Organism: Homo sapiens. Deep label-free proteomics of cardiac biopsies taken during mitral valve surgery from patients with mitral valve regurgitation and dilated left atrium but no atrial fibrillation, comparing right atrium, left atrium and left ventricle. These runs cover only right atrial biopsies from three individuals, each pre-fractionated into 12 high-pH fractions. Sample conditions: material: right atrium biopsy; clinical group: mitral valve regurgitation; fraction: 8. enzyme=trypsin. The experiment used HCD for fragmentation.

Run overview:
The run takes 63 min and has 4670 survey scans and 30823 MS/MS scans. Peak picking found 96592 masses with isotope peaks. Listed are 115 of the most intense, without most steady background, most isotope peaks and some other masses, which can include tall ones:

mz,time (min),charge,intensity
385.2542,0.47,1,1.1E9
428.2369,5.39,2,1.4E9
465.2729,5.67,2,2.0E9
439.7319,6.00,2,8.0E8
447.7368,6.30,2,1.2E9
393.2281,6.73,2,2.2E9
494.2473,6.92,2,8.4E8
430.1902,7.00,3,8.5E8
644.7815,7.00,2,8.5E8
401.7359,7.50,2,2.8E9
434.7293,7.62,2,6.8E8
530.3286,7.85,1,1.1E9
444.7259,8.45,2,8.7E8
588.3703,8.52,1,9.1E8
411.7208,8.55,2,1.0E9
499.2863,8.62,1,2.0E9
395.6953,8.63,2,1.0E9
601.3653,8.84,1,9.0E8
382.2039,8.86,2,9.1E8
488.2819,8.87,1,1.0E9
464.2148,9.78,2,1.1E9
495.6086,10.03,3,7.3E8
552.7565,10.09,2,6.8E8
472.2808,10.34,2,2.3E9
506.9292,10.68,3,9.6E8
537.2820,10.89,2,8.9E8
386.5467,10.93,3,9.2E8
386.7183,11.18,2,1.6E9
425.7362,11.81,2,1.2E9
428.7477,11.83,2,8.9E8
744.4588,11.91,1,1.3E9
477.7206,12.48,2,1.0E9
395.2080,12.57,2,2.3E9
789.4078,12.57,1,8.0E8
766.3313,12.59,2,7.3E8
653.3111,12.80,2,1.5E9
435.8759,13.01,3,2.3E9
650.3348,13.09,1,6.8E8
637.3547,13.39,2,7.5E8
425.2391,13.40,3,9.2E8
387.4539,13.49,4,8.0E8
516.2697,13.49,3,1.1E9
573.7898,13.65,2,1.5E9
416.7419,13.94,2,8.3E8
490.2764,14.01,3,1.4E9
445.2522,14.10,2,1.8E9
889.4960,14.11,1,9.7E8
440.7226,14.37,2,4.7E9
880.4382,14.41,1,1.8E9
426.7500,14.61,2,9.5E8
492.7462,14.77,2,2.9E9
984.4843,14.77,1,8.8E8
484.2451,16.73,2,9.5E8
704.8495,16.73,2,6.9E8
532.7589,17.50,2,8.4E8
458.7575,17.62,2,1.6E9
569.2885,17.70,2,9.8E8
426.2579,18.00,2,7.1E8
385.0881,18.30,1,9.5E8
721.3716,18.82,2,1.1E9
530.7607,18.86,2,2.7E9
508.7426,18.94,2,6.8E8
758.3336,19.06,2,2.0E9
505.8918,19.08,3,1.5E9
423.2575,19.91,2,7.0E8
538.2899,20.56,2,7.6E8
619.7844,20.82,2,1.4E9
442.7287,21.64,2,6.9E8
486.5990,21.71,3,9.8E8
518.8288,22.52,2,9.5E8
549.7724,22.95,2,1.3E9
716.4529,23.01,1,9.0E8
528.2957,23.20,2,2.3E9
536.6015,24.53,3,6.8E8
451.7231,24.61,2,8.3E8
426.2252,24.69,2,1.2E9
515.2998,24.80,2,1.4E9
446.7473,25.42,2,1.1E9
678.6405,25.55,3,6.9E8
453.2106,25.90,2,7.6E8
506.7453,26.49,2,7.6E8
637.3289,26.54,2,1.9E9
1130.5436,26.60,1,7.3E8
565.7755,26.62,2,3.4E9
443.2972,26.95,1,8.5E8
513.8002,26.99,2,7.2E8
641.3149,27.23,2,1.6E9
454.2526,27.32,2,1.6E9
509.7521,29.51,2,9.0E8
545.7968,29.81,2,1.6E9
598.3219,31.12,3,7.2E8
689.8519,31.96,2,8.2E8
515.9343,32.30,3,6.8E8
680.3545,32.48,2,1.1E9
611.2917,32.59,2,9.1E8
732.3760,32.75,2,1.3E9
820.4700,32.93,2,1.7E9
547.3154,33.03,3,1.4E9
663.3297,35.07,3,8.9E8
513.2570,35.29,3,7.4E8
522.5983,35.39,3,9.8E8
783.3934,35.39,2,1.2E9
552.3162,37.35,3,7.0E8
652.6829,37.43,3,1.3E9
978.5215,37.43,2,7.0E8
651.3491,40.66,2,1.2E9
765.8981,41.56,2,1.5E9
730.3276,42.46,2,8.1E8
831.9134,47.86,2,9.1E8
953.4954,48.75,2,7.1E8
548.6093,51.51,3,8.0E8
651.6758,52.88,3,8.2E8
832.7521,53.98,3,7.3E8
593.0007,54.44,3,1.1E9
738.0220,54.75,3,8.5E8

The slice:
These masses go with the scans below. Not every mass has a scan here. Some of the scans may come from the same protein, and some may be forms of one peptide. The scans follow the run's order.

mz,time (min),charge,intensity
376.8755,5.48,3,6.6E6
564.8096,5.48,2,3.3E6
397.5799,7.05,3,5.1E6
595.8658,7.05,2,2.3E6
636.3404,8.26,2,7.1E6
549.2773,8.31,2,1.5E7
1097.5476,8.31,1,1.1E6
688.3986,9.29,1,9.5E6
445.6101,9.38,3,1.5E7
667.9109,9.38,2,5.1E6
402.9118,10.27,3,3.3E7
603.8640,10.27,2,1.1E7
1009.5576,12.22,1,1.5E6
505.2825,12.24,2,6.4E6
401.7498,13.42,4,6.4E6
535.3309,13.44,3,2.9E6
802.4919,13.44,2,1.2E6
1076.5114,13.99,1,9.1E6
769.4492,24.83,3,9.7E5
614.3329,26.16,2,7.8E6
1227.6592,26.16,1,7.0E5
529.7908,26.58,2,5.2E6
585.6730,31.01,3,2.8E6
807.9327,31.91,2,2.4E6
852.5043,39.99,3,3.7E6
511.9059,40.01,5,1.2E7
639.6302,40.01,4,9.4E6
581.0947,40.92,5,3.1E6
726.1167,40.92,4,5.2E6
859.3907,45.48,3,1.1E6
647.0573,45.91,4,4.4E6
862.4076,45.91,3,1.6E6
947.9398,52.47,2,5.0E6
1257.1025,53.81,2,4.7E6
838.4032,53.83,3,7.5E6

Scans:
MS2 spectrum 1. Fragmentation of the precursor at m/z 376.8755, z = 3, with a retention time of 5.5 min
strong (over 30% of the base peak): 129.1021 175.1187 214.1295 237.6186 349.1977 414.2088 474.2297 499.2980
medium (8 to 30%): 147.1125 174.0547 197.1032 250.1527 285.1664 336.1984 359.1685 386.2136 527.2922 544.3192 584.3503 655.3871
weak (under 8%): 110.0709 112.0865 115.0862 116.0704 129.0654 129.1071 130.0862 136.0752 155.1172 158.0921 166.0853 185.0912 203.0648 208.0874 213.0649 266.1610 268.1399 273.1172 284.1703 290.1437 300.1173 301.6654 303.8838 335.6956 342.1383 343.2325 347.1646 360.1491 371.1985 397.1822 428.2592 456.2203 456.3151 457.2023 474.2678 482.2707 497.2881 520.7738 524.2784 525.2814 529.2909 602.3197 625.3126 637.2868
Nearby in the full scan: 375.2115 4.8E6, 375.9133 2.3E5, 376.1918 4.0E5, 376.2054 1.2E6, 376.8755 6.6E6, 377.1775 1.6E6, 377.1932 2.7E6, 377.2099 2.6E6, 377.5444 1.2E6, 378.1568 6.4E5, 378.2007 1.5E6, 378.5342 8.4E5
Proposed peptides:
1. AGREIKPSDR	99%
What each peak is: 175.1187 y1, 290.1437 y2, 474.2297 y4, 237.6186 y4 2+, 602.3197 y5, 301.6654 y5 2+, 529.2909 y9 2+, 129.0654 b2, 285.1664 b3, 414.2088 b4, 527.2922 b5, 655.3871 b6, 158.0921 y1-NH3, 273.1172 y2-NH3, 359.1685 y3-H2O, 360.1491 y3-NH3, 456.2203 y4-H2O, 457.2023 y4-NH3, 520.7738 y9-NH3 2+, 268.1399 b3-NH3, 397.1822 b4-NH3, 386.2136 a4, 499.2980 a5, 371.1985 p-NH3 3+, 185.0912 internal PS, 203.0648 internal SD, 214.1295 internal GR, 300.1173 internal PSD, 112.0865 imm(R-NH3)

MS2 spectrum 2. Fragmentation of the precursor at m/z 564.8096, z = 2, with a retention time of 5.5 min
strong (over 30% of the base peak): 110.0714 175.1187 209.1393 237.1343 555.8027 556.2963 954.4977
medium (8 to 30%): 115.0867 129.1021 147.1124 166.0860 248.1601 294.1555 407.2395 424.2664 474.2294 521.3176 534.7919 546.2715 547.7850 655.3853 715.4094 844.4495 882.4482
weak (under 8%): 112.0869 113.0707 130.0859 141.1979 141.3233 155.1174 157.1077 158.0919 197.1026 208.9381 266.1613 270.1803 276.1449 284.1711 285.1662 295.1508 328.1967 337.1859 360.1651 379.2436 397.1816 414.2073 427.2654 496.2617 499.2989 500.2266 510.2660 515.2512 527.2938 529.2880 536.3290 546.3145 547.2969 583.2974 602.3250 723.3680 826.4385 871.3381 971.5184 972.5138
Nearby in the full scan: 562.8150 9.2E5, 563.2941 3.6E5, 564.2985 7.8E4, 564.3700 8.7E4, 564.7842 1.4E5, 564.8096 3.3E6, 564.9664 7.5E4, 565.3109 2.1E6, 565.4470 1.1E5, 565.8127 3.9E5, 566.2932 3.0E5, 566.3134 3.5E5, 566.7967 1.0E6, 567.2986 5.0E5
The same neutral mass as scan 1, at another charge and at about the same time. The peaks in common include scan 1's b3, b4, b5, b6, y1, y4, y5 and y9 2+.
Proposed peptides:
1. AGREIKPSDR	99%
What each peak is: 175.1187 y1, 474.2294 y4, 602.3250 y5, 715.4094 y6, 844.4495 y7, 529.2880 y9 2+, 285.1662 b3, 414.2073 b4, 527.2938 b5, 655.3853 b6, 328.1967 b6 2+, 954.4977 b9, 157.1077 y1-H2O, 158.0919 y1-NH3, 826.4385 y7-H2O, 397.1816 b4-NH3, 510.2660 b5-NH3, 499.2989 a5, 555.8027 p-H2O 2+, 556.2963 p-NH3 2+, 112.0869 imm(R-NH3)

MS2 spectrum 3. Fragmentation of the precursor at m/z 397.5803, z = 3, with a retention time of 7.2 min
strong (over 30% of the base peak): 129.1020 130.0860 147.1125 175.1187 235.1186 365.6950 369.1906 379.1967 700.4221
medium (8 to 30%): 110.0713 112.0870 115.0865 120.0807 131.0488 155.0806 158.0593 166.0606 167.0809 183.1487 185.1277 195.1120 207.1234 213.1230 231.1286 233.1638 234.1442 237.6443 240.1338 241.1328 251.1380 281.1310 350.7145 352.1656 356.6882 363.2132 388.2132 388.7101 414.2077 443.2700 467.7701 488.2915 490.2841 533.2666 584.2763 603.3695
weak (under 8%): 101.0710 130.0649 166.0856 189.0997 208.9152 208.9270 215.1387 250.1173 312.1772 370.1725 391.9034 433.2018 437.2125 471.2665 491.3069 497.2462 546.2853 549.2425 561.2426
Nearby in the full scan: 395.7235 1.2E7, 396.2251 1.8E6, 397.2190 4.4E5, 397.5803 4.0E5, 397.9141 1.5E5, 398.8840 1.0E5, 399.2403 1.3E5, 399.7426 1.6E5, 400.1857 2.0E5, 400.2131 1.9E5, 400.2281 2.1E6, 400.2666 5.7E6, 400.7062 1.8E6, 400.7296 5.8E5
Proposed peptides:
1. KKPHPIETLK	99%
What each peak is: 147.1125 y1, 490.2841 y4, 603.3695 y5, 700.4221 y6, 350.7145 y6 2+, 467.7701 y8 2+, 129.1020 b2 2+, 491.3069 b4, 130.0860 y1-NH3, 237.6443 b4-NH3 2+, 391.9034 p-NH3 3+, 363.2132 internal KPH, 110.0713 imm(H)

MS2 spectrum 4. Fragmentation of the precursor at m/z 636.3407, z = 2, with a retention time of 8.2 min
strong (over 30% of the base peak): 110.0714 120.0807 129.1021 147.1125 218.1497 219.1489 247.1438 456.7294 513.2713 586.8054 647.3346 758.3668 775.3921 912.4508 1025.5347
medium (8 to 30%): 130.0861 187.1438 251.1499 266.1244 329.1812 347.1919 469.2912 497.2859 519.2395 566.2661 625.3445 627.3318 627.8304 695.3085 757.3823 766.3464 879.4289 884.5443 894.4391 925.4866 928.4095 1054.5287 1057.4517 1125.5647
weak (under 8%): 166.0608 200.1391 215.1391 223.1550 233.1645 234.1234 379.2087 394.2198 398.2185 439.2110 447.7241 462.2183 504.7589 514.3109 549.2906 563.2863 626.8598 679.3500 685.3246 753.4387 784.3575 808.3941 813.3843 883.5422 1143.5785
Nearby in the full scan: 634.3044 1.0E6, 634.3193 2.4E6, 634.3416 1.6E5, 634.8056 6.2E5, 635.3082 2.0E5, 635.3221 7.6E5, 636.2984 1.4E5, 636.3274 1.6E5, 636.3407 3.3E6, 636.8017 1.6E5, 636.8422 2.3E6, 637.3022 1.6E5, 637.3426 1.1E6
Proposed peptides:
1. VFIHQKGDEAK	99%
What each peak is: 147.1125 y1, 218.1497 y2, 347.1919 y3, 462.2183 y4, 519.2395 y5, 647.3346 y6, 775.3921 y7, 912.4508 y8, 456.7294 y8 2+, 1025.5347 y9, 513.2713 y9 2+, 586.8054 y10 2+, 247.1438 b2, 497.2859 b4, 625.3445 b5, 753.4387 b6, 925.4866 b8, 1054.5287 b9, 1125.5647 b10, 563.2863 b10 2+, 129.1021 y1-H2O, 130.0861 y1-NH3, 200.1391 y2-H2O, 329.1812 y3-H2O, 757.3823 y7-H2O, 758.3668 y7-NH3, 894.4391 y8-H2O, 447.7241 y8-H2O 2+, 504.7589 y9-NH3 2+, 219.1489 a2, 469.2912 a4, 627.3318 p-H2O 2+, 627.8304 p-NH3 2+, 223.1550 internal IH-CO, 251.1499 internal IH, 266.1244 internal HQ, 379.2087 internal IHQ, 394.2198 internal HQK, 398.2185 internal FIH, 110.0714 imm(H), 120.0807 imm(F)

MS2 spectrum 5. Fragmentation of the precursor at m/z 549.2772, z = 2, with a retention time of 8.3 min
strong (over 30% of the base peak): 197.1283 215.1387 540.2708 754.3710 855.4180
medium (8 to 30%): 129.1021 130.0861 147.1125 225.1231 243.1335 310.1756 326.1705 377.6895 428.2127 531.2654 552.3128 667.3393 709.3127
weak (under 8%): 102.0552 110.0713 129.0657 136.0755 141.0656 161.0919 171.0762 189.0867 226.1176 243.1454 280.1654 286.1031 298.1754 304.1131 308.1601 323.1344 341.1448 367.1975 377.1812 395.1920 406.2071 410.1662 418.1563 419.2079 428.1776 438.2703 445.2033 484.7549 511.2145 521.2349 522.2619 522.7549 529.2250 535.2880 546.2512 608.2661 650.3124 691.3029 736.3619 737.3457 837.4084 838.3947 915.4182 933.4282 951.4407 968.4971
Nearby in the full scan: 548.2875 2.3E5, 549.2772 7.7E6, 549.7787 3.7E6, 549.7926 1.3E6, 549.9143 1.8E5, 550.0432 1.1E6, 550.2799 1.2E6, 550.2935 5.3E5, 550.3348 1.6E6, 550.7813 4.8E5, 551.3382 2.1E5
Proposed peptides:
1. ELTSDNKYK	99%
What each peak is: 147.1125 y1, 310.1756 y2, 438.2703 y3, 552.3128 y4, 667.3393 y5, 754.3710 y6, 377.6895 y6 2+, 855.4180 y7, 428.2127 y7 2+, 968.4971 y8, 484.7549 y8 2+, 243.1335 b2, 951.4407 b8, 129.1021 y1-H2O, 130.0861 y1-NH3, 535.2880 y4-NH3, 650.3124 y5-NH3, 736.3619 y6-H2O, 737.3457 y6-NH3, 837.4084 y7-H2O, 838.3947 y7-NH3, 419.2079 y7-H2O 2+, 225.1231 b2-H2O, 326.1705 b3-H2O, 933.4282 b8-H2O, 102.0552 a1, 215.1387 a2, 540.2708 p-H2O 2+, 161.0919 internal TS-CO, 171.0762 internal TS-H2O, 189.0867 internal TS, 243.1454 internal NK, 286.1031 internal TSD-H2O, 304.1131 internal TSD, 406.2071 internal NKY, 418.1563 internal TSDN, 445.2033 internal SDNK, 521.2349 internal DNKY, 136.0755 imm(Y)

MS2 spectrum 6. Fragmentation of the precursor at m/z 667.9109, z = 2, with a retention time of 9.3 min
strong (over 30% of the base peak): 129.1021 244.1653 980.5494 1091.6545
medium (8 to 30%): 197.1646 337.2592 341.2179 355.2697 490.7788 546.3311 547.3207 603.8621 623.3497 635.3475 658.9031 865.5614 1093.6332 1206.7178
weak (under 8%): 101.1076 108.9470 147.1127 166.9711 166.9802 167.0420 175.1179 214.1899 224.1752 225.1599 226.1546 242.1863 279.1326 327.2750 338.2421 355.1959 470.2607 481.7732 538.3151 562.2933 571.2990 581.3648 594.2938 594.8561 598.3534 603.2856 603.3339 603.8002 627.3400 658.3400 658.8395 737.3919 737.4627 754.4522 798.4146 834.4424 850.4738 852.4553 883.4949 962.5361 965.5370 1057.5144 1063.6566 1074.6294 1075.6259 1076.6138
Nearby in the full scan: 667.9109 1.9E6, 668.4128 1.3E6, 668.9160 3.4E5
Proposed peptides:
1. KLLPERKPEPK	99%
What each peak is: 147.1127 y1, 244.1653 y2, 470.2607 y4, 598.3534 y5, 754.4522 y6, 883.4949 y7, 980.5494 y8, 490.7788 y8 2+, 1093.6332 y9, 547.3207 y9 2+, 1206.7178 y10, 603.8621 y10 2+, 242.1863 b2, 355.2697 b3, 581.3648 b5, 737.4627 b6, 865.5614 b7, 1091.6545 b9, 546.3311 b9 2+, 594.8561 b10 2+, 129.1021 y1-H2O, 226.1546 y2-H2O, 355.1959 y3-H2O, 962.5361 y8-H2O, 481.7732 y8-H2O 2+, 1075.6259 y9-H2O, 1076.6138 y9-NH3, 538.3151 y9-H2O 2+, 224.1752 b2-H2O, 225.1599 b2-NH3, 337.2592 b3-H2O, 338.2421 b3-NH3, 1074.6294 b9-NH3, 101.1076 a1, 214.1899 a2, 327.2750 a3, 1063.6566 a9, 658.9031 p-H2O 2+, 737.3919 internal PERKPE

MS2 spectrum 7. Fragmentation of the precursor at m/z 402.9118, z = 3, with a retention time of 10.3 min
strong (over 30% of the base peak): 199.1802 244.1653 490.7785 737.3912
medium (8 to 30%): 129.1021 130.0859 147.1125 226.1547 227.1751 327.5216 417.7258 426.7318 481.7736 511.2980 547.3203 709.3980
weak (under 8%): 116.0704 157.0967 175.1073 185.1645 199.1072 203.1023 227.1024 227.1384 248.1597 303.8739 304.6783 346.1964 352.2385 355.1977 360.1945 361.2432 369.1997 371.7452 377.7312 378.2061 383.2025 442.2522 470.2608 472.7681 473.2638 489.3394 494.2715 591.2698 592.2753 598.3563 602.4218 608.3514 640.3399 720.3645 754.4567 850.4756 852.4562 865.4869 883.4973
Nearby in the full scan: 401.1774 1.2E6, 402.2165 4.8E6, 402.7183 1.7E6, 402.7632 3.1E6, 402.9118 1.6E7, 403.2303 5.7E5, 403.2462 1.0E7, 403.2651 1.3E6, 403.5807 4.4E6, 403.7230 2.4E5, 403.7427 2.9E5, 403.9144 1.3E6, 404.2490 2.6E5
Against scan 6, the neutral mass is about 128.09 Da lighter. Recurring here: that scan's y1, y2, y4, y5, y6, y7, y8 2+ and y9 2+. Moved by the same mass: scan 6's b3 to 227.1751 (b2 here).
Proposed peptides:
1. LLPERKPEPK	99%
What each peak is: 147.1125 y1, 244.1653 y2, 470.2608 y4, 598.3563 y5, 754.4567 y6, 377.7312 y6 2+, 883.4973 y7, 442.2522 y7 2+, 490.7785 y8 2+, 327.5216 y8 3+, 547.3203 y9 2+, 227.1751 b2, 129.1021 y1-H2O, 130.0859 y1-NH3, 226.1547 y2-H2O, 227.1384 y2-NH3, 355.1977 y3-H2O, 865.4869 y7-H2O, 481.7736 y8-H2O 2+, 199.1802 a2, 199.1072 internal PE-CO, 227.1024 internal PE, 383.2025 internal PER, 511.2980 internal PERK, 608.3514 internal PERKP, 737.3912 internal PERKPE

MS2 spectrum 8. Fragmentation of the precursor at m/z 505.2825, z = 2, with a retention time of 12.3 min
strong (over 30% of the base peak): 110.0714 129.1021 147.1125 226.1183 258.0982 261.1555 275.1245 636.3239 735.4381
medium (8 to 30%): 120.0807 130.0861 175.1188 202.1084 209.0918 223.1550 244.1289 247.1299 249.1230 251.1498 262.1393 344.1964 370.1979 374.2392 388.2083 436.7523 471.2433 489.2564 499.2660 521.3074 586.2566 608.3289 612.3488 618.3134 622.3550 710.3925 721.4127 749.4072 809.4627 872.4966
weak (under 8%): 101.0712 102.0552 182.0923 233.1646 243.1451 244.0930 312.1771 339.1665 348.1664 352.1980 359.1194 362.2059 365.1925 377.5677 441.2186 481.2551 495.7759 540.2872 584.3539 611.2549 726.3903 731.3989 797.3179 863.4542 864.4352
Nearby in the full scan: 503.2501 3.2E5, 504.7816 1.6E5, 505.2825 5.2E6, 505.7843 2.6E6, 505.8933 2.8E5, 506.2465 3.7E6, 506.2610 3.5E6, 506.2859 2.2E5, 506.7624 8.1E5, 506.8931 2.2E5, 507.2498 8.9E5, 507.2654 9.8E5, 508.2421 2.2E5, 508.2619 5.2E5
Proposed peptides:
1. HHITFINK	99%
What each peak is: 147.1125 y1, 261.1555 y2, 374.2392 y3, 521.3074 y4, 622.3550 y5, 735.4381 y6, 872.4966 y7, 436.7523 y7 2+, 275.1245 b2, 388.2083 b3, 489.2564 b4, 636.3239 b5, 749.4072 b6, 863.4542 b7, 129.1021 y1-H2O, 130.0861 y1-NH3, 243.1451 y2-H2O, 244.1289 y2-NH3, 370.1979 b3-H2O, 471.2433 b4-H2O, 618.3134 b5-H2O, 731.3989 b6-H2O, 247.1299 a2, 608.3289 a5, 721.4127 a6, 223.1550 internal HI-CO, 249.1230 internal TF, 251.1498 internal HI, 344.1964 internal ITF-H2O, 352.1980 internal HIT, 362.2059 internal ITF, 499.2660 internal HITF, 110.0714 imm(H), 120.0807 imm(F)

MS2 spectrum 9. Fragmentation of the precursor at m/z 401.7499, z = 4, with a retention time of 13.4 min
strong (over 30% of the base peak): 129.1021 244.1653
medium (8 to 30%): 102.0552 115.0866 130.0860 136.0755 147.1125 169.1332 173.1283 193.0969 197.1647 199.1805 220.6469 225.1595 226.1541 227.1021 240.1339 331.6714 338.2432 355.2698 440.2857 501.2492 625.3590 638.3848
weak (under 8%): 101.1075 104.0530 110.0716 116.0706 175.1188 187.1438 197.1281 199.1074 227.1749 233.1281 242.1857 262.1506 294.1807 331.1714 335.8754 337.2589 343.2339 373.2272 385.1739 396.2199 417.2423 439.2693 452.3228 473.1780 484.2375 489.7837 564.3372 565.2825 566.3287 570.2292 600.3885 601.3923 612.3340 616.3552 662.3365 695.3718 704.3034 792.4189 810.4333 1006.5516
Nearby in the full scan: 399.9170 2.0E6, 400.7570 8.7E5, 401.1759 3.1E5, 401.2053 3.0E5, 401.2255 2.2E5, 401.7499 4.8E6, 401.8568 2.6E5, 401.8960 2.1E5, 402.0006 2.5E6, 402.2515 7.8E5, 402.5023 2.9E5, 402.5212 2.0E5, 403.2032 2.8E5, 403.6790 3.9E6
Proposed peptides:
1. KLIPEEKKPTPVPK	99%
What each peak is: 147.1125 y1, 244.1653 y2, 343.2339 y3, 440.2857 y4, 220.6469 y4 2+, 638.3848 y6, 625.3590 y11 2+, 417.2423 y11 3+, 242.1857 b2, 355.2698 b3, 452.3228 b4, 129.1021 y1-H2O, 130.0860 y1-NH3, 226.1541 y2-H2O, 616.3552 y11-H2O 2+, 225.1595 b2-NH3, 337.2589 b3-H2O, 338.2432 b3-NH3, 169.1332 b3-H2O 2+, 564.3372 b5-NH3, 101.1075 a1, 197.1281 internal PV, 199.1074 internal PT, 199.1805 internal LI-CO, 227.1021 internal PE, 227.1749 internal LI, 294.1807 internal PVP, 484.2375 internal PEEK, 612.3340 internal PEEKK, 102.0552 imm(E)

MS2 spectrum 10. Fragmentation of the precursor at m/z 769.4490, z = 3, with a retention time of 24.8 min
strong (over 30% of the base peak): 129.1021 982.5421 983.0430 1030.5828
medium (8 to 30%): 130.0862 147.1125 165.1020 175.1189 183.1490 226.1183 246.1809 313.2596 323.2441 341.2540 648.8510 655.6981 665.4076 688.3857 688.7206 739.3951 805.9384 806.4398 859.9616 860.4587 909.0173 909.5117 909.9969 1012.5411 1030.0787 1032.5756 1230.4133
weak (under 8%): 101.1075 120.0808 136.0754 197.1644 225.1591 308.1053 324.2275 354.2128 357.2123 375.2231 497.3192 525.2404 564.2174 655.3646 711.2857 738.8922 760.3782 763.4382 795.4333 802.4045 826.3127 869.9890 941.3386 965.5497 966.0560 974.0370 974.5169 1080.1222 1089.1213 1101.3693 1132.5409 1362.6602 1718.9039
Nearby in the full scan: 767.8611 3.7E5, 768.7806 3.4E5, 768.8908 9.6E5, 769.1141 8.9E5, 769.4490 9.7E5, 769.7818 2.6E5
Proposed peptides:
1. KIVPQKPSRTPVQEEVIEVK via the M+2 peak	90%
What each peak is: 147.1125 y1, 246.1809 y2, 375.2231 y3, 805.9384 y14 2+, 869.9890 y15 2+, 982.5421 y17 2+, 655.3646 y17 3+, 688.3857 y18 3+, 341.2540 b3, 909.0173 b16 2+, 965.5497 b17 2+, 1030.0787 b18 2+, 129.1021 y1-H2O, 130.0862 y1-NH3, 357.2123 y3-H2O, 974.0370 y17-NH3 2+, 225.1591 b2-NH3, 323.2441 b3-H2O, 324.2275 b3-NH3, 101.1075 a1, 313.2596 a3, 354.2128 internal PQK, 655.6981 y17 3+ M+1, 688.7206 y18 3+ M+1, 806.4398 y14 2+ M+1, 909.5117 b16 2+ M+1, 966.0560 b17 2+ M+1, 983.0430 y17 2+ M+1, 1030.5828 b18 2+ M+1

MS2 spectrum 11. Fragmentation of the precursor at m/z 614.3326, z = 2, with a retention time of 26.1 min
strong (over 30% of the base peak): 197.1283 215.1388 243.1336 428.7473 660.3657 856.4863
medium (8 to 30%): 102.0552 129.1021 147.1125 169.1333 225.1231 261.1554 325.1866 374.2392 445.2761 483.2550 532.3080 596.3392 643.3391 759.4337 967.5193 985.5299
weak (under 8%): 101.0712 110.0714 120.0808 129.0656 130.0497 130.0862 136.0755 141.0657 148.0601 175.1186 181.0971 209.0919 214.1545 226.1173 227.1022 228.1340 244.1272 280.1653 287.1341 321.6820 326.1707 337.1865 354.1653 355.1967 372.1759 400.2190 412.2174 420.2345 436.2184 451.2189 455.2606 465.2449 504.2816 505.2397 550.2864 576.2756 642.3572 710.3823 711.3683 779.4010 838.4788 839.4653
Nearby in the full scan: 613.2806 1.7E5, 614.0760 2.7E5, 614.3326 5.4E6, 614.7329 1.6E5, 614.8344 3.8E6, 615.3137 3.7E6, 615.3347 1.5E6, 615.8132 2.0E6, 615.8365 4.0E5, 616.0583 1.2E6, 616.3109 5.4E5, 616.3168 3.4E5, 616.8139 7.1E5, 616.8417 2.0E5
Proposed peptides:
1. ELEPVQSAINK	99%
What each peak is: 147.1125 y1, 261.1554 y2, 374.2392 y3, 445.2761 y4, 532.3080 y5, 660.3657 y6, 759.4337 y7, 856.4863 y8, 428.7473 y8 2+, 985.5299 y9, 243.1336 b2, 372.1759 b3, 129.1021 y1-H2O, 130.0862 y1-NH3, 244.1272 y2-NH3, 642.3572 y6-H2O, 643.3391 y6-NH3, 321.6820 y6-H2O 2+, 838.4788 y8-H2O, 839.4653 y8-NH3, 420.2345 y8-NH3 2+, 225.1231 b2-H2O, 354.1653 b3-H2O, 451.2189 b4-H2O, 550.2864 b5-H2O, 102.0552 a1, 215.1388 a2, 169.1333 internal PV-CO, 197.1283 internal PV, 209.0919 internal EP-H2O, 227.1022 internal EP, 228.1340 internal VQ, 287.1341 internal QSA, 325.1866 internal PVQ, 326.1707 internal EPV, 400.2190 internal QSAI, 412.2174 internal PVQS, 483.2550 internal PVQSA, 596.3392 internal PVQSAI, 101.0712 imm(Q)

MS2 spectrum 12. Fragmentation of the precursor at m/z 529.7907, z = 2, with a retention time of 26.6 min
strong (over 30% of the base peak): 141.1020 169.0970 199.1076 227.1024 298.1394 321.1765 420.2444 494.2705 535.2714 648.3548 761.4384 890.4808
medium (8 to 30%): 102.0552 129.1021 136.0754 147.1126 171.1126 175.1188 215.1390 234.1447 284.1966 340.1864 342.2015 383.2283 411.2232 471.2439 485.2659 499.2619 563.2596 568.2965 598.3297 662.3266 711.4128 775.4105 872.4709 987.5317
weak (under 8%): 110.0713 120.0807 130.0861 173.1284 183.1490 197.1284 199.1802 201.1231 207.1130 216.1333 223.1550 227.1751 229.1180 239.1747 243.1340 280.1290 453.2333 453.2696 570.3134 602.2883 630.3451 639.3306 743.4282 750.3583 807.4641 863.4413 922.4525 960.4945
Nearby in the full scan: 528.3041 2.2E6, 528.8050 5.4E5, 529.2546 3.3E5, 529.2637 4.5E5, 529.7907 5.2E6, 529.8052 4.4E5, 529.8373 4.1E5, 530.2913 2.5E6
Proposed peptides:
1. APEIIDVSSK	99%
What each peak is: 147.1126 y1, 234.1447 y2, 321.1765 y3, 420.2444 y4, 535.2714 y5, 648.3548 y6, 761.4384 y7, 890.4808 y8, 987.5317 y9, 494.2705 y9 2+, 169.0970 b2, 298.1394 b3, 411.2232 b4, 639.3306 b6, 129.1021 y1-H2O, 130.0861 y1-NH3, 216.1333 y2-H2O, 630.3451 y6-H2O, 743.4282 y7-H2O, 872.4709 y8-H2O, 485.2659 y9-H2O 2+, 280.1290 b3-H2O, 141.1020 a2, 383.2283 a4, 199.1076 internal PE-CO, 199.1802 internal II-CO, 201.1231 internal ID-CO, 215.1390 internal EI-CO, 227.1024 internal PE, 227.1751 internal II, 229.1180 internal ID, 243.1340 internal EI, 340.1864 internal PEI, 342.2015 internal IID, 453.2696 internal PEII, 471.2439 internal EIID, 568.2965 internal PEIID, 102.0552 imm(E)

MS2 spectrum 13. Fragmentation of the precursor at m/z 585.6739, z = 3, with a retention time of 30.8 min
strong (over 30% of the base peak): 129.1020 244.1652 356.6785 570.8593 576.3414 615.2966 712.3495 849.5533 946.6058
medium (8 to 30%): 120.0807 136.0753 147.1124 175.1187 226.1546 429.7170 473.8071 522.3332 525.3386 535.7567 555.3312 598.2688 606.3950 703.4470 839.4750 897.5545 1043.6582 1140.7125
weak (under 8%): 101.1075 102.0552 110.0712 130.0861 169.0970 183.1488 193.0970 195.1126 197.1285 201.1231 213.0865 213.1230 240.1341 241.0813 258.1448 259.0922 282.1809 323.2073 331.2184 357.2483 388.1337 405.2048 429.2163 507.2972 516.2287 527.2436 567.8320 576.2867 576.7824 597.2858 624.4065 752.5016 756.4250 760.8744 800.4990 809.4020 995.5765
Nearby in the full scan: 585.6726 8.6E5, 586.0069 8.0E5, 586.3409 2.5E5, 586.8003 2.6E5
Proposed peptides:
1. KEEEVPPPPKVPALPK	99%
What each peak is: 147.1124 y1, 244.1652 y2, 357.2483 y3, 525.3386 y5, 624.4065 y6, 752.5016 y7, 849.5533 y8, 946.6058 y9, 473.8071 y9 2+, 1043.6582 y10, 522.3332 y10 2+, 1140.7125 y11, 570.8593 y11 2+, 258.1448 b2, 516.2287 b4, 615.2966 b5, 712.3495 b6, 356.6785 b6 2+, 809.4020 b7, 405.2048 b7 2+, 756.4250 b14 2+, 129.1020 y1-H2O, 130.0861 y1-NH3, 226.1546 y2-H2O, 240.1341 b2-H2O, 597.2858 b5-H2O, 598.2688 b5-NH3, 101.1075 a1, 169.0970 internal PA, 195.1126 internal PP, 197.1285 internal VP, 241.0813 internal EE-H2O, 259.0922 internal EE, 282.1809 internal PAL, 323.2073 internal PPK, 388.1337 internal EEE, 606.3950 internal PKVPAL, 102.0552 imm(E)

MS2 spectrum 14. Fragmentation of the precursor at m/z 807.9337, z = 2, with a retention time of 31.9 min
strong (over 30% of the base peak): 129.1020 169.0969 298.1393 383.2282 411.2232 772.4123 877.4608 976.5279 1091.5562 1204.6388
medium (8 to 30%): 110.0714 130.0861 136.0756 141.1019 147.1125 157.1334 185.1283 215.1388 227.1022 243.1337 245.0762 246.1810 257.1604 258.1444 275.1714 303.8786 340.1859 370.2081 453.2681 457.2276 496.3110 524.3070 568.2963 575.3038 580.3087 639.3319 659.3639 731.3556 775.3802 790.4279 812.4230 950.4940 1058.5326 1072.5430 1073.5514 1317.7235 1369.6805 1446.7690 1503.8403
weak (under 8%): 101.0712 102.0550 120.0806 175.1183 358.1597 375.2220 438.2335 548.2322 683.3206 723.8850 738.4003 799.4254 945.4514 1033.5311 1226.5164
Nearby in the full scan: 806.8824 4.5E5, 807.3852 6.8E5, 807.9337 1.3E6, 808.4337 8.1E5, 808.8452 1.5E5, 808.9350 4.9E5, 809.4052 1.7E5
Relative to scan 12, this peptide measures about 556.29 Da heavier. Recurring here: scan 12's b2, b3, b4, b6 and y1. Shifted by that mass: that scan's y2 to 790.4279 (y7 here), y3 to 877.4608 (y8 here), y4 to 976.5279 (y9 here), y5 to 1091.5562 (y10 here), y6 to 1204.6388 (y11 here).
Proposed peptides:
1. APEIIDVSSKAEEVK	99%
What each peak is: 147.1125 y1, 246.1810 y2, 375.2220 y3, 575.3038 y5, 790.4279 y7, 877.4608 y8, 976.5279 y9, 1091.5562 y10, 1204.6388 y11, 1317.7235 y12, 659.3639 y12 2+, 1446.7690 y13, 723.8850 y13 2+, 772.4123 y14 2+, 169.0969 b2, 298.1393 b3, 411.2232 b4, 524.3070 b5, 639.3319 b6, 738.4003 b7, 1369.6805 b13, 129.1020 y1-H2O, 130.0861 y1-NH3, 1073.5514 y10-H2O, 141.1019 a2, 383.2282 a4, 496.3110 a5, 799.4254 p-NH3 2+, 215.1388 internal EI-CO, 227.1022 internal PE, 243.1337 internal EI, 340.1859 internal PEI, 358.1597 internal EEV, 453.2681 internal PEII, 568.2963 internal PEIID, 102.0550 imm(E)

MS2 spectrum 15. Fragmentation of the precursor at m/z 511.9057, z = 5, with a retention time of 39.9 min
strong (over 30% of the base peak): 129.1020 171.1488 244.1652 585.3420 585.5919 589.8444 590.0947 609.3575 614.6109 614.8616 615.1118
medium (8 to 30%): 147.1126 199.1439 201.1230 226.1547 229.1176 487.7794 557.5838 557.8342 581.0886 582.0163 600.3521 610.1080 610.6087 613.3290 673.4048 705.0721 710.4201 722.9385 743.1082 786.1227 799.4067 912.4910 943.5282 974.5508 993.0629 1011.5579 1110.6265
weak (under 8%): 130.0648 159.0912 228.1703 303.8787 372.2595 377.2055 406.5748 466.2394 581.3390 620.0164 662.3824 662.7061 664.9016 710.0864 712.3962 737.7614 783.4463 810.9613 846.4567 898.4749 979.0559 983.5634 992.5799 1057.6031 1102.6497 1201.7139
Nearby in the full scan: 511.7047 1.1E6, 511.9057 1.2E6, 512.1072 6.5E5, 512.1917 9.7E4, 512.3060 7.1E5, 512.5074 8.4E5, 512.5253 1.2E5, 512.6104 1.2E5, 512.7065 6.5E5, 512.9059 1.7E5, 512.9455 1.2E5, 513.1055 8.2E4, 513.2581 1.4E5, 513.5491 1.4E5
Proposed peptides:
1. VVEVIRDWLVKPIRDQHVKPK via the M+1 peak	99%
What each peak is: 147.1126 y1, 244.1652 y2, 372.2595 y3, 609.3575 y10 2+, 406.5748 y10 3+, 673.4048 y11 2+, 722.9385 y12 2+, 582.0163 y14 3+, 710.0864 y17 3+, 743.1082 y18 3+, 786.1227 y19 3+, 199.1439 b2, 1110.6265 b9, 129.1020 y1-H2O, 226.1547 y2-H2O, 1102.6497 y9-H2O, 600.3521 y10-H2O 2+, 171.1488 a2, 159.0912 imm(W), 710.4201 y17 3+ M+1

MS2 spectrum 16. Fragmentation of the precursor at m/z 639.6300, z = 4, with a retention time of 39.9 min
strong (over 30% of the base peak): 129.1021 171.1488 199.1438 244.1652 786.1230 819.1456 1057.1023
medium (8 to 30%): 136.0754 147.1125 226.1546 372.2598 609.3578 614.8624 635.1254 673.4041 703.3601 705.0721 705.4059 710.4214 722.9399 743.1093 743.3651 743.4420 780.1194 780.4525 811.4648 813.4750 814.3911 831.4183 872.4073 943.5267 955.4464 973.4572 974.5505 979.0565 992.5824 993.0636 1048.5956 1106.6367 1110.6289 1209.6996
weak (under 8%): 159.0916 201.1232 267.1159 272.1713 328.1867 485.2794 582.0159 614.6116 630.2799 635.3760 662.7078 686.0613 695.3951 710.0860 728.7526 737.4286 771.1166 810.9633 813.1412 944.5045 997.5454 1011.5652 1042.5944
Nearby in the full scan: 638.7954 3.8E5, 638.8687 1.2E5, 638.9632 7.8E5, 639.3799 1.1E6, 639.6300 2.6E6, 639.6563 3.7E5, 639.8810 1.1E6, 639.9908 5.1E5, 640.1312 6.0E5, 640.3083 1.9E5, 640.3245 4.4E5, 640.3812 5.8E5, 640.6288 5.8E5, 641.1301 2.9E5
Proposed peptides:
1. VVEVIRDWLVKPIRDQHVKPK via the M+1 peak	99%
What each peak is: 147.1125 y1, 244.1652 y2, 372.2598 y3, 609.3578 y10 2+, 673.4041 y11 2+, 722.9399 y12 2+, 582.0159 y14 3+, 710.0860 y17 3+, 743.1093 y18 3+, 786.1230 y19 3+, 819.1456 y20 3+, 614.6116 y20 4+, 199.1438 b2, 328.1867 b3, 811.4648 b7, 997.5454 b8, 1110.6289 b9, 1209.6996 b10, 1042.5944 b17 2+, 695.3951 b17 3+, 771.1166 b19 3+, 129.1021 y1-H2O, 226.1546 y2-H2O, 171.1488 a2, 635.1254 p-NH3 4+, 159.0916 imm(W), 614.8624 y20 4+ M+1, 635.3760 p-NH3 4+ M+1, 710.4214 y17 3+ M+1, 743.4420 y18 3+ M+1

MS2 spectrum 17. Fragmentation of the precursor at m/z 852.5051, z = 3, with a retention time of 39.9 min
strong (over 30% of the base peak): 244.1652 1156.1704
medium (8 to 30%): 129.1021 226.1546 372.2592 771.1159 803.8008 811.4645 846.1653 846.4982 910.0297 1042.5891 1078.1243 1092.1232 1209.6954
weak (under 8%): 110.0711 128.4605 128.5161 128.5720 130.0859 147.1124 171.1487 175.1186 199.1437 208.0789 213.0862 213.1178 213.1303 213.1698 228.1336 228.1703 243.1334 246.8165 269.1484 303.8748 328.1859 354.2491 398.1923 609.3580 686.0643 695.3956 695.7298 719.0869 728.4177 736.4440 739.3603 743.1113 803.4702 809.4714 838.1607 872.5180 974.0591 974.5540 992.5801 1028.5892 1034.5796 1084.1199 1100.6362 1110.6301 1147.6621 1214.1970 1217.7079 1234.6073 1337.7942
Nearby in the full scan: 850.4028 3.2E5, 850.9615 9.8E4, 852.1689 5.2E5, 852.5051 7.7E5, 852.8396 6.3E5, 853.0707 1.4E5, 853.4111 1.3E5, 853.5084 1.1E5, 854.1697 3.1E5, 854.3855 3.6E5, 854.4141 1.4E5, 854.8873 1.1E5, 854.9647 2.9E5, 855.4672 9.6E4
Proposed peptides:
1. VVEVIRDWLVKPIRDQHVKPK via the M+1 peak	99%
What each peak is: 147.1124 y1, 244.1652 y2, 372.2592 y3, 736.4440 y6, 1217.7079 y10, 609.3580 y10 2+, 872.5180 y14 2+, 743.1113 y18 3+, 199.1437 b2, 328.1859 b3, 811.4645 b7, 1110.6301 b9, 1209.6954 b10, 1337.7942 b11, 910.0297 b15 2+, 974.0591 b16 2+, 1042.5891 b17 2+, 1092.1232 b18 2+, 1156.1704 b19 2+, 129.1021 y1-H2O, 130.0859 y1-NH3, 226.1546 y2-H2O, 354.2491 y3-H2O, 1147.6621 b19-NH3 2+, 171.1487 a2, 846.1653 p-H2O 3+, 846.4982 p-NH3 3+, 228.1703 internal VK, 110.0711 imm(H), 974.5540 b16 2+ M+1

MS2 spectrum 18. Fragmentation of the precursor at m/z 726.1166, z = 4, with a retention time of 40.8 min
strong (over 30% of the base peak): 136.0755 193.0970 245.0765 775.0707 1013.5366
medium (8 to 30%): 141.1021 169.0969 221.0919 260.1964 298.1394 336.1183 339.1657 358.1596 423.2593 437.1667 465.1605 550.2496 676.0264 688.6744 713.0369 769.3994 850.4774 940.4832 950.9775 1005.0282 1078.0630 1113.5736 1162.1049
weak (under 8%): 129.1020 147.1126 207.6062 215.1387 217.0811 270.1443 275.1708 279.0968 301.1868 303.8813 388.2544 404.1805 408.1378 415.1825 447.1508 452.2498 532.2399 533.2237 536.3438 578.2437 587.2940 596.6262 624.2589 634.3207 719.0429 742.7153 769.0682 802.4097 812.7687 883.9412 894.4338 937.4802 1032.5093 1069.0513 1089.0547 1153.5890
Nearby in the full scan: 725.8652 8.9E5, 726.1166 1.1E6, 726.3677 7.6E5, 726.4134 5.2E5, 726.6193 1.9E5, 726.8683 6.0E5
Proposed peptides:
1. GYDEIPAEPNDKTEILRDGNHLYLK via the M+1 peak	99%
What each peak is: 147.1126 y1, 260.1964 y2, 423.2593 y3, 536.3438 y4, 850.4774 y14 2+, 1013.5366 y17 2+, 676.0264 y17 3+, 1078.0630 y18 2+, 719.0429 y18 3+, 1113.5736 y19 2+, 742.7153 y19 3+, 1162.1049 y20 2+, 775.0707 y20 3+, 812.7687 y21 3+, 221.0919 b2, 336.1183 b3, 465.1605 b4, 578.2437 b5, 129.1020 y1-H2O, 1005.0282 y17-NH3 2+, 1069.0513 y18-H2O 2+, 1153.5890 y20-NH3 2+, 447.1508 b4-H2O, 193.0970 a2, 437.1667 a4, 550.2496 a5, 141.1021 internal PA-CO, 169.0969 internal PA, 217.0811 internal DE-CO, 245.0765 internal DE, 279.0968 internal YD, 298.1394 internal PAE, 358.1596 internal DEI, 408.1378 internal YDE, 624.2589 internal PAEPND, 136.0755 imm(Y)

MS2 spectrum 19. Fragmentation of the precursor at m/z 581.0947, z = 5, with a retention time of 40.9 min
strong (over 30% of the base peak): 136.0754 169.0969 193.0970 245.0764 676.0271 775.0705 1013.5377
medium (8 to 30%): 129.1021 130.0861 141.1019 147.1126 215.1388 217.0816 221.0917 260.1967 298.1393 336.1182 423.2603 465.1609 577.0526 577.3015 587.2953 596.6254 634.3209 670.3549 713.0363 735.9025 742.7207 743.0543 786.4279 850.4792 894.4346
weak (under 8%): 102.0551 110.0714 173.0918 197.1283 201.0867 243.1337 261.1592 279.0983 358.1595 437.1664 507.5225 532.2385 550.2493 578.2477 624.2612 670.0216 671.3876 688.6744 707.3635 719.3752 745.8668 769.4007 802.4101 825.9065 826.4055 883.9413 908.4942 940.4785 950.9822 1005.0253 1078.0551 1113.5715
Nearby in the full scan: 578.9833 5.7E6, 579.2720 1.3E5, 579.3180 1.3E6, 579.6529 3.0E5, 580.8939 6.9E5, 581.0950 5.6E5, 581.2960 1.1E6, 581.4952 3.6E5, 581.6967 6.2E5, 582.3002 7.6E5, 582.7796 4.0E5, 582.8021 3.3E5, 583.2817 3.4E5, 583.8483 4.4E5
Proposed peptides:
1. GYDEIPAEPNDKTEILRDGNHLYLK via the M+1 peak	99%
What each peak is: 147.1126 y1, 260.1967 y2, 423.2603 y3, 671.3876 y11 2+, 735.9025 y12 2+, 786.4279 y13 2+, 850.4792 y14 2+, 1013.5377 y17 2+, 676.0271 y17 3+, 1078.0551 y18 2+, 1113.5715 y19 2+, 742.7207 y19 3+, 775.0705 y20 3+, 221.0917 b2, 336.1182 b3, 465.1609 b4, 578.2477 b5, 129.1021 y1-H2O, 130.0861 y1-NH3, 1005.0253 y17-NH3 2+, 193.0970 a2, 437.1664 a4, 550.2493 a5, 141.1019 internal PA-CO, 169.0969 internal PA, 173.0918 internal AE-CO, 201.0867 internal AE, 215.1388 internal EI-CO, 217.0816 internal DE-CO, 243.1337 internal EI, 245.0764 internal DE, 279.0983 internal YD, 298.1393 internal PAE, 358.1595 internal DEI, 624.2612 internal PAEPND, 102.0551 imm(E), 110.0714 imm(H), 136.0754 imm(Y), 743.0543 y19 3+ M+1

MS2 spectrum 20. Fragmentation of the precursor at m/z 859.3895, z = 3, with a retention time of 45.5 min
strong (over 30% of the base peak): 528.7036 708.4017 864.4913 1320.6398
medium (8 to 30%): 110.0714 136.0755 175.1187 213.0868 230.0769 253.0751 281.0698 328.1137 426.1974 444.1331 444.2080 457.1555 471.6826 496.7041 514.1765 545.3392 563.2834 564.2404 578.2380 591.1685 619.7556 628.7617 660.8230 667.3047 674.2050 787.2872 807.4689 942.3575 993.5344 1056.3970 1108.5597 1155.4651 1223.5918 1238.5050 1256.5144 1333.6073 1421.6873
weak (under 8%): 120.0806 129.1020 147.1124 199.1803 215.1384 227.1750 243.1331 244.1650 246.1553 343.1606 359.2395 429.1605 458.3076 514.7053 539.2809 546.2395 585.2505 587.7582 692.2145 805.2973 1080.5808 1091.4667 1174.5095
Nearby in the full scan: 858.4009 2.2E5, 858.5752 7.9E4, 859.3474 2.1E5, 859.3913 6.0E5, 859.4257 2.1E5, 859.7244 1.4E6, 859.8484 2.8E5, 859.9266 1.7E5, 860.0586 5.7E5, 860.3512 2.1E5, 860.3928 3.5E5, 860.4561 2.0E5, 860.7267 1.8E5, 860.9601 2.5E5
Proposed peptides:
1. C(pyrocam)HYM(ox)TIHNVTPDDEGVYSVIAR	75%
What each peak is: 175.1187 y1, 246.1553 y2, 359.2395 y3, 458.3076 y4, 545.3392 y5, 708.4017 y6, 807.4689 y7, 864.4913 y8, 993.5344 y9, 1108.5597 y10, 1223.5918 y11, 1320.6398 y12, 660.8230 y12 2+, 1421.6873 y13, 281.0698 b2, 444.1331 b3, 591.1685 b4, 692.2145 b5, 805.2973 b6, 942.3575 b7, 471.6826 b7 2+, 1056.3970 b8, 528.7036 b8 2+, 1155.4651 b9, 578.2380 b9 2+, 1256.5144 b10, 628.7617 b10 2+, 674.2050 b5-H2O, 787.2872 b6-H2O, 1091.4667 b9-CH4SO, 1238.5050 b10-H2O, 619.7556 b10-H2O 2+, 253.0751 a2, 213.0868 internal PD, 215.1384 internal TI, 328.1137 internal PDD, 429.1605 internal TPDD, 457.1555 internal PDDE, 514.1765 internal PDDEG, 110.0714 imm(H), 136.0755 imm(Y)

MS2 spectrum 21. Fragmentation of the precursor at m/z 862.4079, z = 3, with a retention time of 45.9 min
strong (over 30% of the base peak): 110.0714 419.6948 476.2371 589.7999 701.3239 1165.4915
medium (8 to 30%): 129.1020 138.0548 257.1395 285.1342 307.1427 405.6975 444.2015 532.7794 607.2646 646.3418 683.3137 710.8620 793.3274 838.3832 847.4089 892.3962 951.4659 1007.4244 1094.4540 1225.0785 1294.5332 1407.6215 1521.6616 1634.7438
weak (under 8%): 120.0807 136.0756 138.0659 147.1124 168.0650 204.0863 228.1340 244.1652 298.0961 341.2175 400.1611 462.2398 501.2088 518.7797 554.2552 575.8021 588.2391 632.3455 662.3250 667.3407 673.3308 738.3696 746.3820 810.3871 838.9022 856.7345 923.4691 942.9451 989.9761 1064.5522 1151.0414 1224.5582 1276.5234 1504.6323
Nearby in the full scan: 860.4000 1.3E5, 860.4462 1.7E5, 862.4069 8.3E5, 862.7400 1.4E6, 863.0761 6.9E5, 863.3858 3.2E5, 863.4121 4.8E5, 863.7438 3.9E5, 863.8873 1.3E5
Proposed peptides:
1. HFDTSLHILNLEASDVGEYHC(cam)K	99%
What each peak is: 147.1124 y1, 307.1427 y2, 444.2015 y3, 607.2646 y4, 793.3274 y6, 892.3962 y7, 1007.4244 y8, 1094.4540 y9, 1165.4915 y10, 1294.5332 y11, 1407.6215 y12, 1521.6616 y13, 1634.7438 y14, 942.9451 y16 2+, 1151.0414 y20 2+, 285.1342 b2, 400.1611 b3, 501.2088 b4, 588.2391 b5, 701.3239 b6, 838.3832 b7, 419.6948 b7 2+, 951.4659 b8, 476.2371 b8 2+, 1064.5522 b9, 532.7794 b9 2+, 589.7999 b10 2+, 646.3418 b11 2+, 710.8620 b12 2+, 746.3820 b13 2+, 847.4089 b15 2+, 989.9761 b18 2+, 129.1020 y1-H2O, 1276.5234 y11-H2O, 1504.6323 y13-NH3, 683.3137 b6-H2O, 838.9022 b15-NH3 2+, 257.1395 a2, 673.3308 a6, 810.3871 a7, 923.4691 a8, 856.7345 p-NH3 3+, 228.1340 internal LN, 298.0961 internal HC(cam), 341.2175 internal ILN, 110.0714 imm(H), 120.0807 imm(F), 136.0756 imm(Y)

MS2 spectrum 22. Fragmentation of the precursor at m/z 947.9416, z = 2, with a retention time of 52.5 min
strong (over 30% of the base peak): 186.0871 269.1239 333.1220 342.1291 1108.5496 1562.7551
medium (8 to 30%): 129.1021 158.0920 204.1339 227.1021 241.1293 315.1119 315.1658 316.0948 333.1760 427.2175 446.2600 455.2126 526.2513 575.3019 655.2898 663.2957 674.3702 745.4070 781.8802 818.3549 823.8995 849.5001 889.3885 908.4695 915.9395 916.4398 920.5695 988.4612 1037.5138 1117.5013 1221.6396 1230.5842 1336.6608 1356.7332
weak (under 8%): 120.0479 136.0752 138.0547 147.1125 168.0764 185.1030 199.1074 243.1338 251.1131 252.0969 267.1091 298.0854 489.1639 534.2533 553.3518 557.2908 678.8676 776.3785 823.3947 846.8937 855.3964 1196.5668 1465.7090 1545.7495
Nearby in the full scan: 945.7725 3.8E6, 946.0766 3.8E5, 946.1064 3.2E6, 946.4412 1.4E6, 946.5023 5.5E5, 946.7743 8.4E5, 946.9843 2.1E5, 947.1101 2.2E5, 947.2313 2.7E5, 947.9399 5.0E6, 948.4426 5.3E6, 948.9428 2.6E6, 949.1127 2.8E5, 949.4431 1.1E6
Proposed peptides:
1. NAM(ox)PEDIAEYAVEIEGK	99%
What each peak is: 147.1125 y1, 204.1339 y2, 333.1760 y3, 446.2600 y4, 575.3019 y5, 674.3702 y6, 745.4070 y7, 908.4695 y8, 1037.5138 y9, 1108.5496 y10, 1221.6396 y11, 1336.6608 y12, 1465.7090 y13, 1562.7551 y14, 781.8802 y14 2+, 855.3964 y15 2+, 186.0871 b2, 333.1220 b3, 129.1021 y1-H2O, 315.1658 y3-H2O, 557.2908 y5-H2O, 823.3947 y15-CH4SO 2+, 846.8937 y15-NH3 2+, 168.0764 b2-H2O, 269.1239 b3-CH4SO, 315.1119 b3-H2O, 316.0948 b3-NH3, 158.0920 a2, 915.9395 p-CH4SO 2+, 199.1074 internal PE-CO, 227.1021 internal PE, 243.1338 internal EI, 342.1291 internal PED, 455.2126 internal PEDI, 489.1639 internal M(ox)PED, 526.2513 internal PEDIA, 655.2898 internal PEDIAE, 136.0752 imm(Y), 823.8995 y15-CH4SO 2+ M+1, 916.4398 p-CH4SO 2+ M+1

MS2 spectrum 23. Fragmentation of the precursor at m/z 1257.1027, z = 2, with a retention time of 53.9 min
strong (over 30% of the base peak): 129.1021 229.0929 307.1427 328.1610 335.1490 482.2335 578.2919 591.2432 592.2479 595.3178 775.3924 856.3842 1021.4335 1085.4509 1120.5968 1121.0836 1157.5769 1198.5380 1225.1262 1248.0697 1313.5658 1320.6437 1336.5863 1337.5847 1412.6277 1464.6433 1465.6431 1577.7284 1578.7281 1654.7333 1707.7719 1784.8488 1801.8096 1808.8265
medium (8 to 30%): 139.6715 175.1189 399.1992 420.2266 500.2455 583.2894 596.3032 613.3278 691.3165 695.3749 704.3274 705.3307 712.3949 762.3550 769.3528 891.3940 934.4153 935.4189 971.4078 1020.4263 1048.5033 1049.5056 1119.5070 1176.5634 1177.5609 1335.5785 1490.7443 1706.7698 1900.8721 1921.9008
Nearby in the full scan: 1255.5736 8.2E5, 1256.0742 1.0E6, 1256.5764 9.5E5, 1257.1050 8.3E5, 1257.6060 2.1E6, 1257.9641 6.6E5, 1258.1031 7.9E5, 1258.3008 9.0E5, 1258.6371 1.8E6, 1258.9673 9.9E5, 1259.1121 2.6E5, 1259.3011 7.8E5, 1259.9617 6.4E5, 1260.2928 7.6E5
Proposed peptides:
1. NNVATLVFNQVDINDSGEYIC(cam)K	99%
What each peak is: 307.1427 y2, 420.2266 y3, 583.2894 y4, 769.3528 y6, 856.3842 y7, 971.4078 y8, 1085.4509 y9, 1198.5380 y10, 1313.5658 y11, 1412.6277 y12, 1654.7333 y14, 1801.8096 y15, 1900.8721 y16, 229.0929 b2, 328.1610 b3, 399.1992 b4, 500.2455 b5, 613.3278 b6, 712.3949 b7, 129.1021 y1-H2O, 482.2335 b5-H2O, 595.3178 b6-H2O, 596.3032 b6-NH3, 695.3749 b7-NH3, 1784.8488 b17-NH3

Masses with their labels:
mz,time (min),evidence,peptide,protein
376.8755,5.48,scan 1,AGREIKPSDR,TTN
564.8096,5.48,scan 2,AGREIKPSDR,TTN
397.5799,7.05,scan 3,KKPHPIETLK,TTN
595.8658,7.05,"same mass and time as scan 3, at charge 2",KKPHPIETLK,TTN
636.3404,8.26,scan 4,VFIHQKGDEAK,TTN
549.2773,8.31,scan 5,ELTSDNKYK,TTN
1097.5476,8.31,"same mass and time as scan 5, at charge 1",ELTSDNKYK,TTN
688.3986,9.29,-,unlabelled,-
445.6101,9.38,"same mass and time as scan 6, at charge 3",KLLPERKPEPK,TTN
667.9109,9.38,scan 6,KLLPERKPEPK,TTN
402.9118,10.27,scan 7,LLPERKPEPK,TTN
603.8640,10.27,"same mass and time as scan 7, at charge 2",LLPERKPEPK,TTN
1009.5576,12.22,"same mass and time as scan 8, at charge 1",HHITFINK,TTN
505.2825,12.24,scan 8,HHITFINK,TTN
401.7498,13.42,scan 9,KLIPEEKKPTPVPK,TTN
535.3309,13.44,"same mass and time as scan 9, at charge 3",KLIPEEKKPTPVPK,TTN
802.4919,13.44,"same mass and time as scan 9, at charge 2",KLIPEEKKPTPVPK,TTN
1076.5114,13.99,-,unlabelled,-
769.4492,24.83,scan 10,KIVPQKPSRTPVQEEVIEVK via the M+2 peak,TTN
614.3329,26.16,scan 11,ELEPVQSAINK,TTN
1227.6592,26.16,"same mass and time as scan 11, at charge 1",ELEPVQSAINK,TTN
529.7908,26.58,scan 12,APEIIDVSSK,TTN
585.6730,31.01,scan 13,KEEEVPPPPKVPALPK,TTN
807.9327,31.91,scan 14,APEIIDVSSKAEEVK,TTN
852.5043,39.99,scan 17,VVEVIRDWLVKPIRDQHVKPK via the M+1 peak,TTN
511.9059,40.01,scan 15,VVEVIRDWLVKPIRDQHVKPK via the M+1 peak,TTN
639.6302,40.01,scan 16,VVEVIRDWLVKPIRDQHVKPK via the M+1 peak,TTN
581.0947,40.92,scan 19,GYDEIPAEPNDKTEILRDGNHLYLK via the M+1 peak,TTN
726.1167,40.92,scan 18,GYDEIPAEPNDKTEILRDGNHLYLK via the M+1 peak,TTN
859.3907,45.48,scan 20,C(pyrocam)HYM(ox)TIHNVTPDDEGVYSVIAR (uncertain),"TTN, if the peptide is right"
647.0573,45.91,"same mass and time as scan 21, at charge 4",HFDTSLHILNLEASDVGEYHC(cam)K,TTN
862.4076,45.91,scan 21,HFDTSLHILNLEASDVGEYHC(cam)K,TTN
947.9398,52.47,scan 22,NAM(ox)PEDIAEYAVEIEGK,TTN
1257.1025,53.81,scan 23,NNVATLVFNQVDINDSGEYIC(cam)K,TTN
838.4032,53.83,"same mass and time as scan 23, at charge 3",NNVATLVFNQVDINDSGEYIC(cam)K,TTN

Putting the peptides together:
- Scans 1, 2, 3, 4, 5, 6, 7, 8, 9, 10, 11, 12, 13, 14, 15, 16, 17, 18, 19, 21, 22 and 23: 18 peptides of Titin (TTN, Q8WZ42). These scans cover residues 4576-4586, 7437-7458, 7618-7625, 8330-8339, 8552-8560, 8940-8961, 9309-9318, 9428-9438, 9951-9965, 10139-10158, 10344-10359, 10993-11006, 11861-11871, 12227-12247, 12268-12292 and 12295-12311 of its 34350 residues. Scan 20 may belong here too.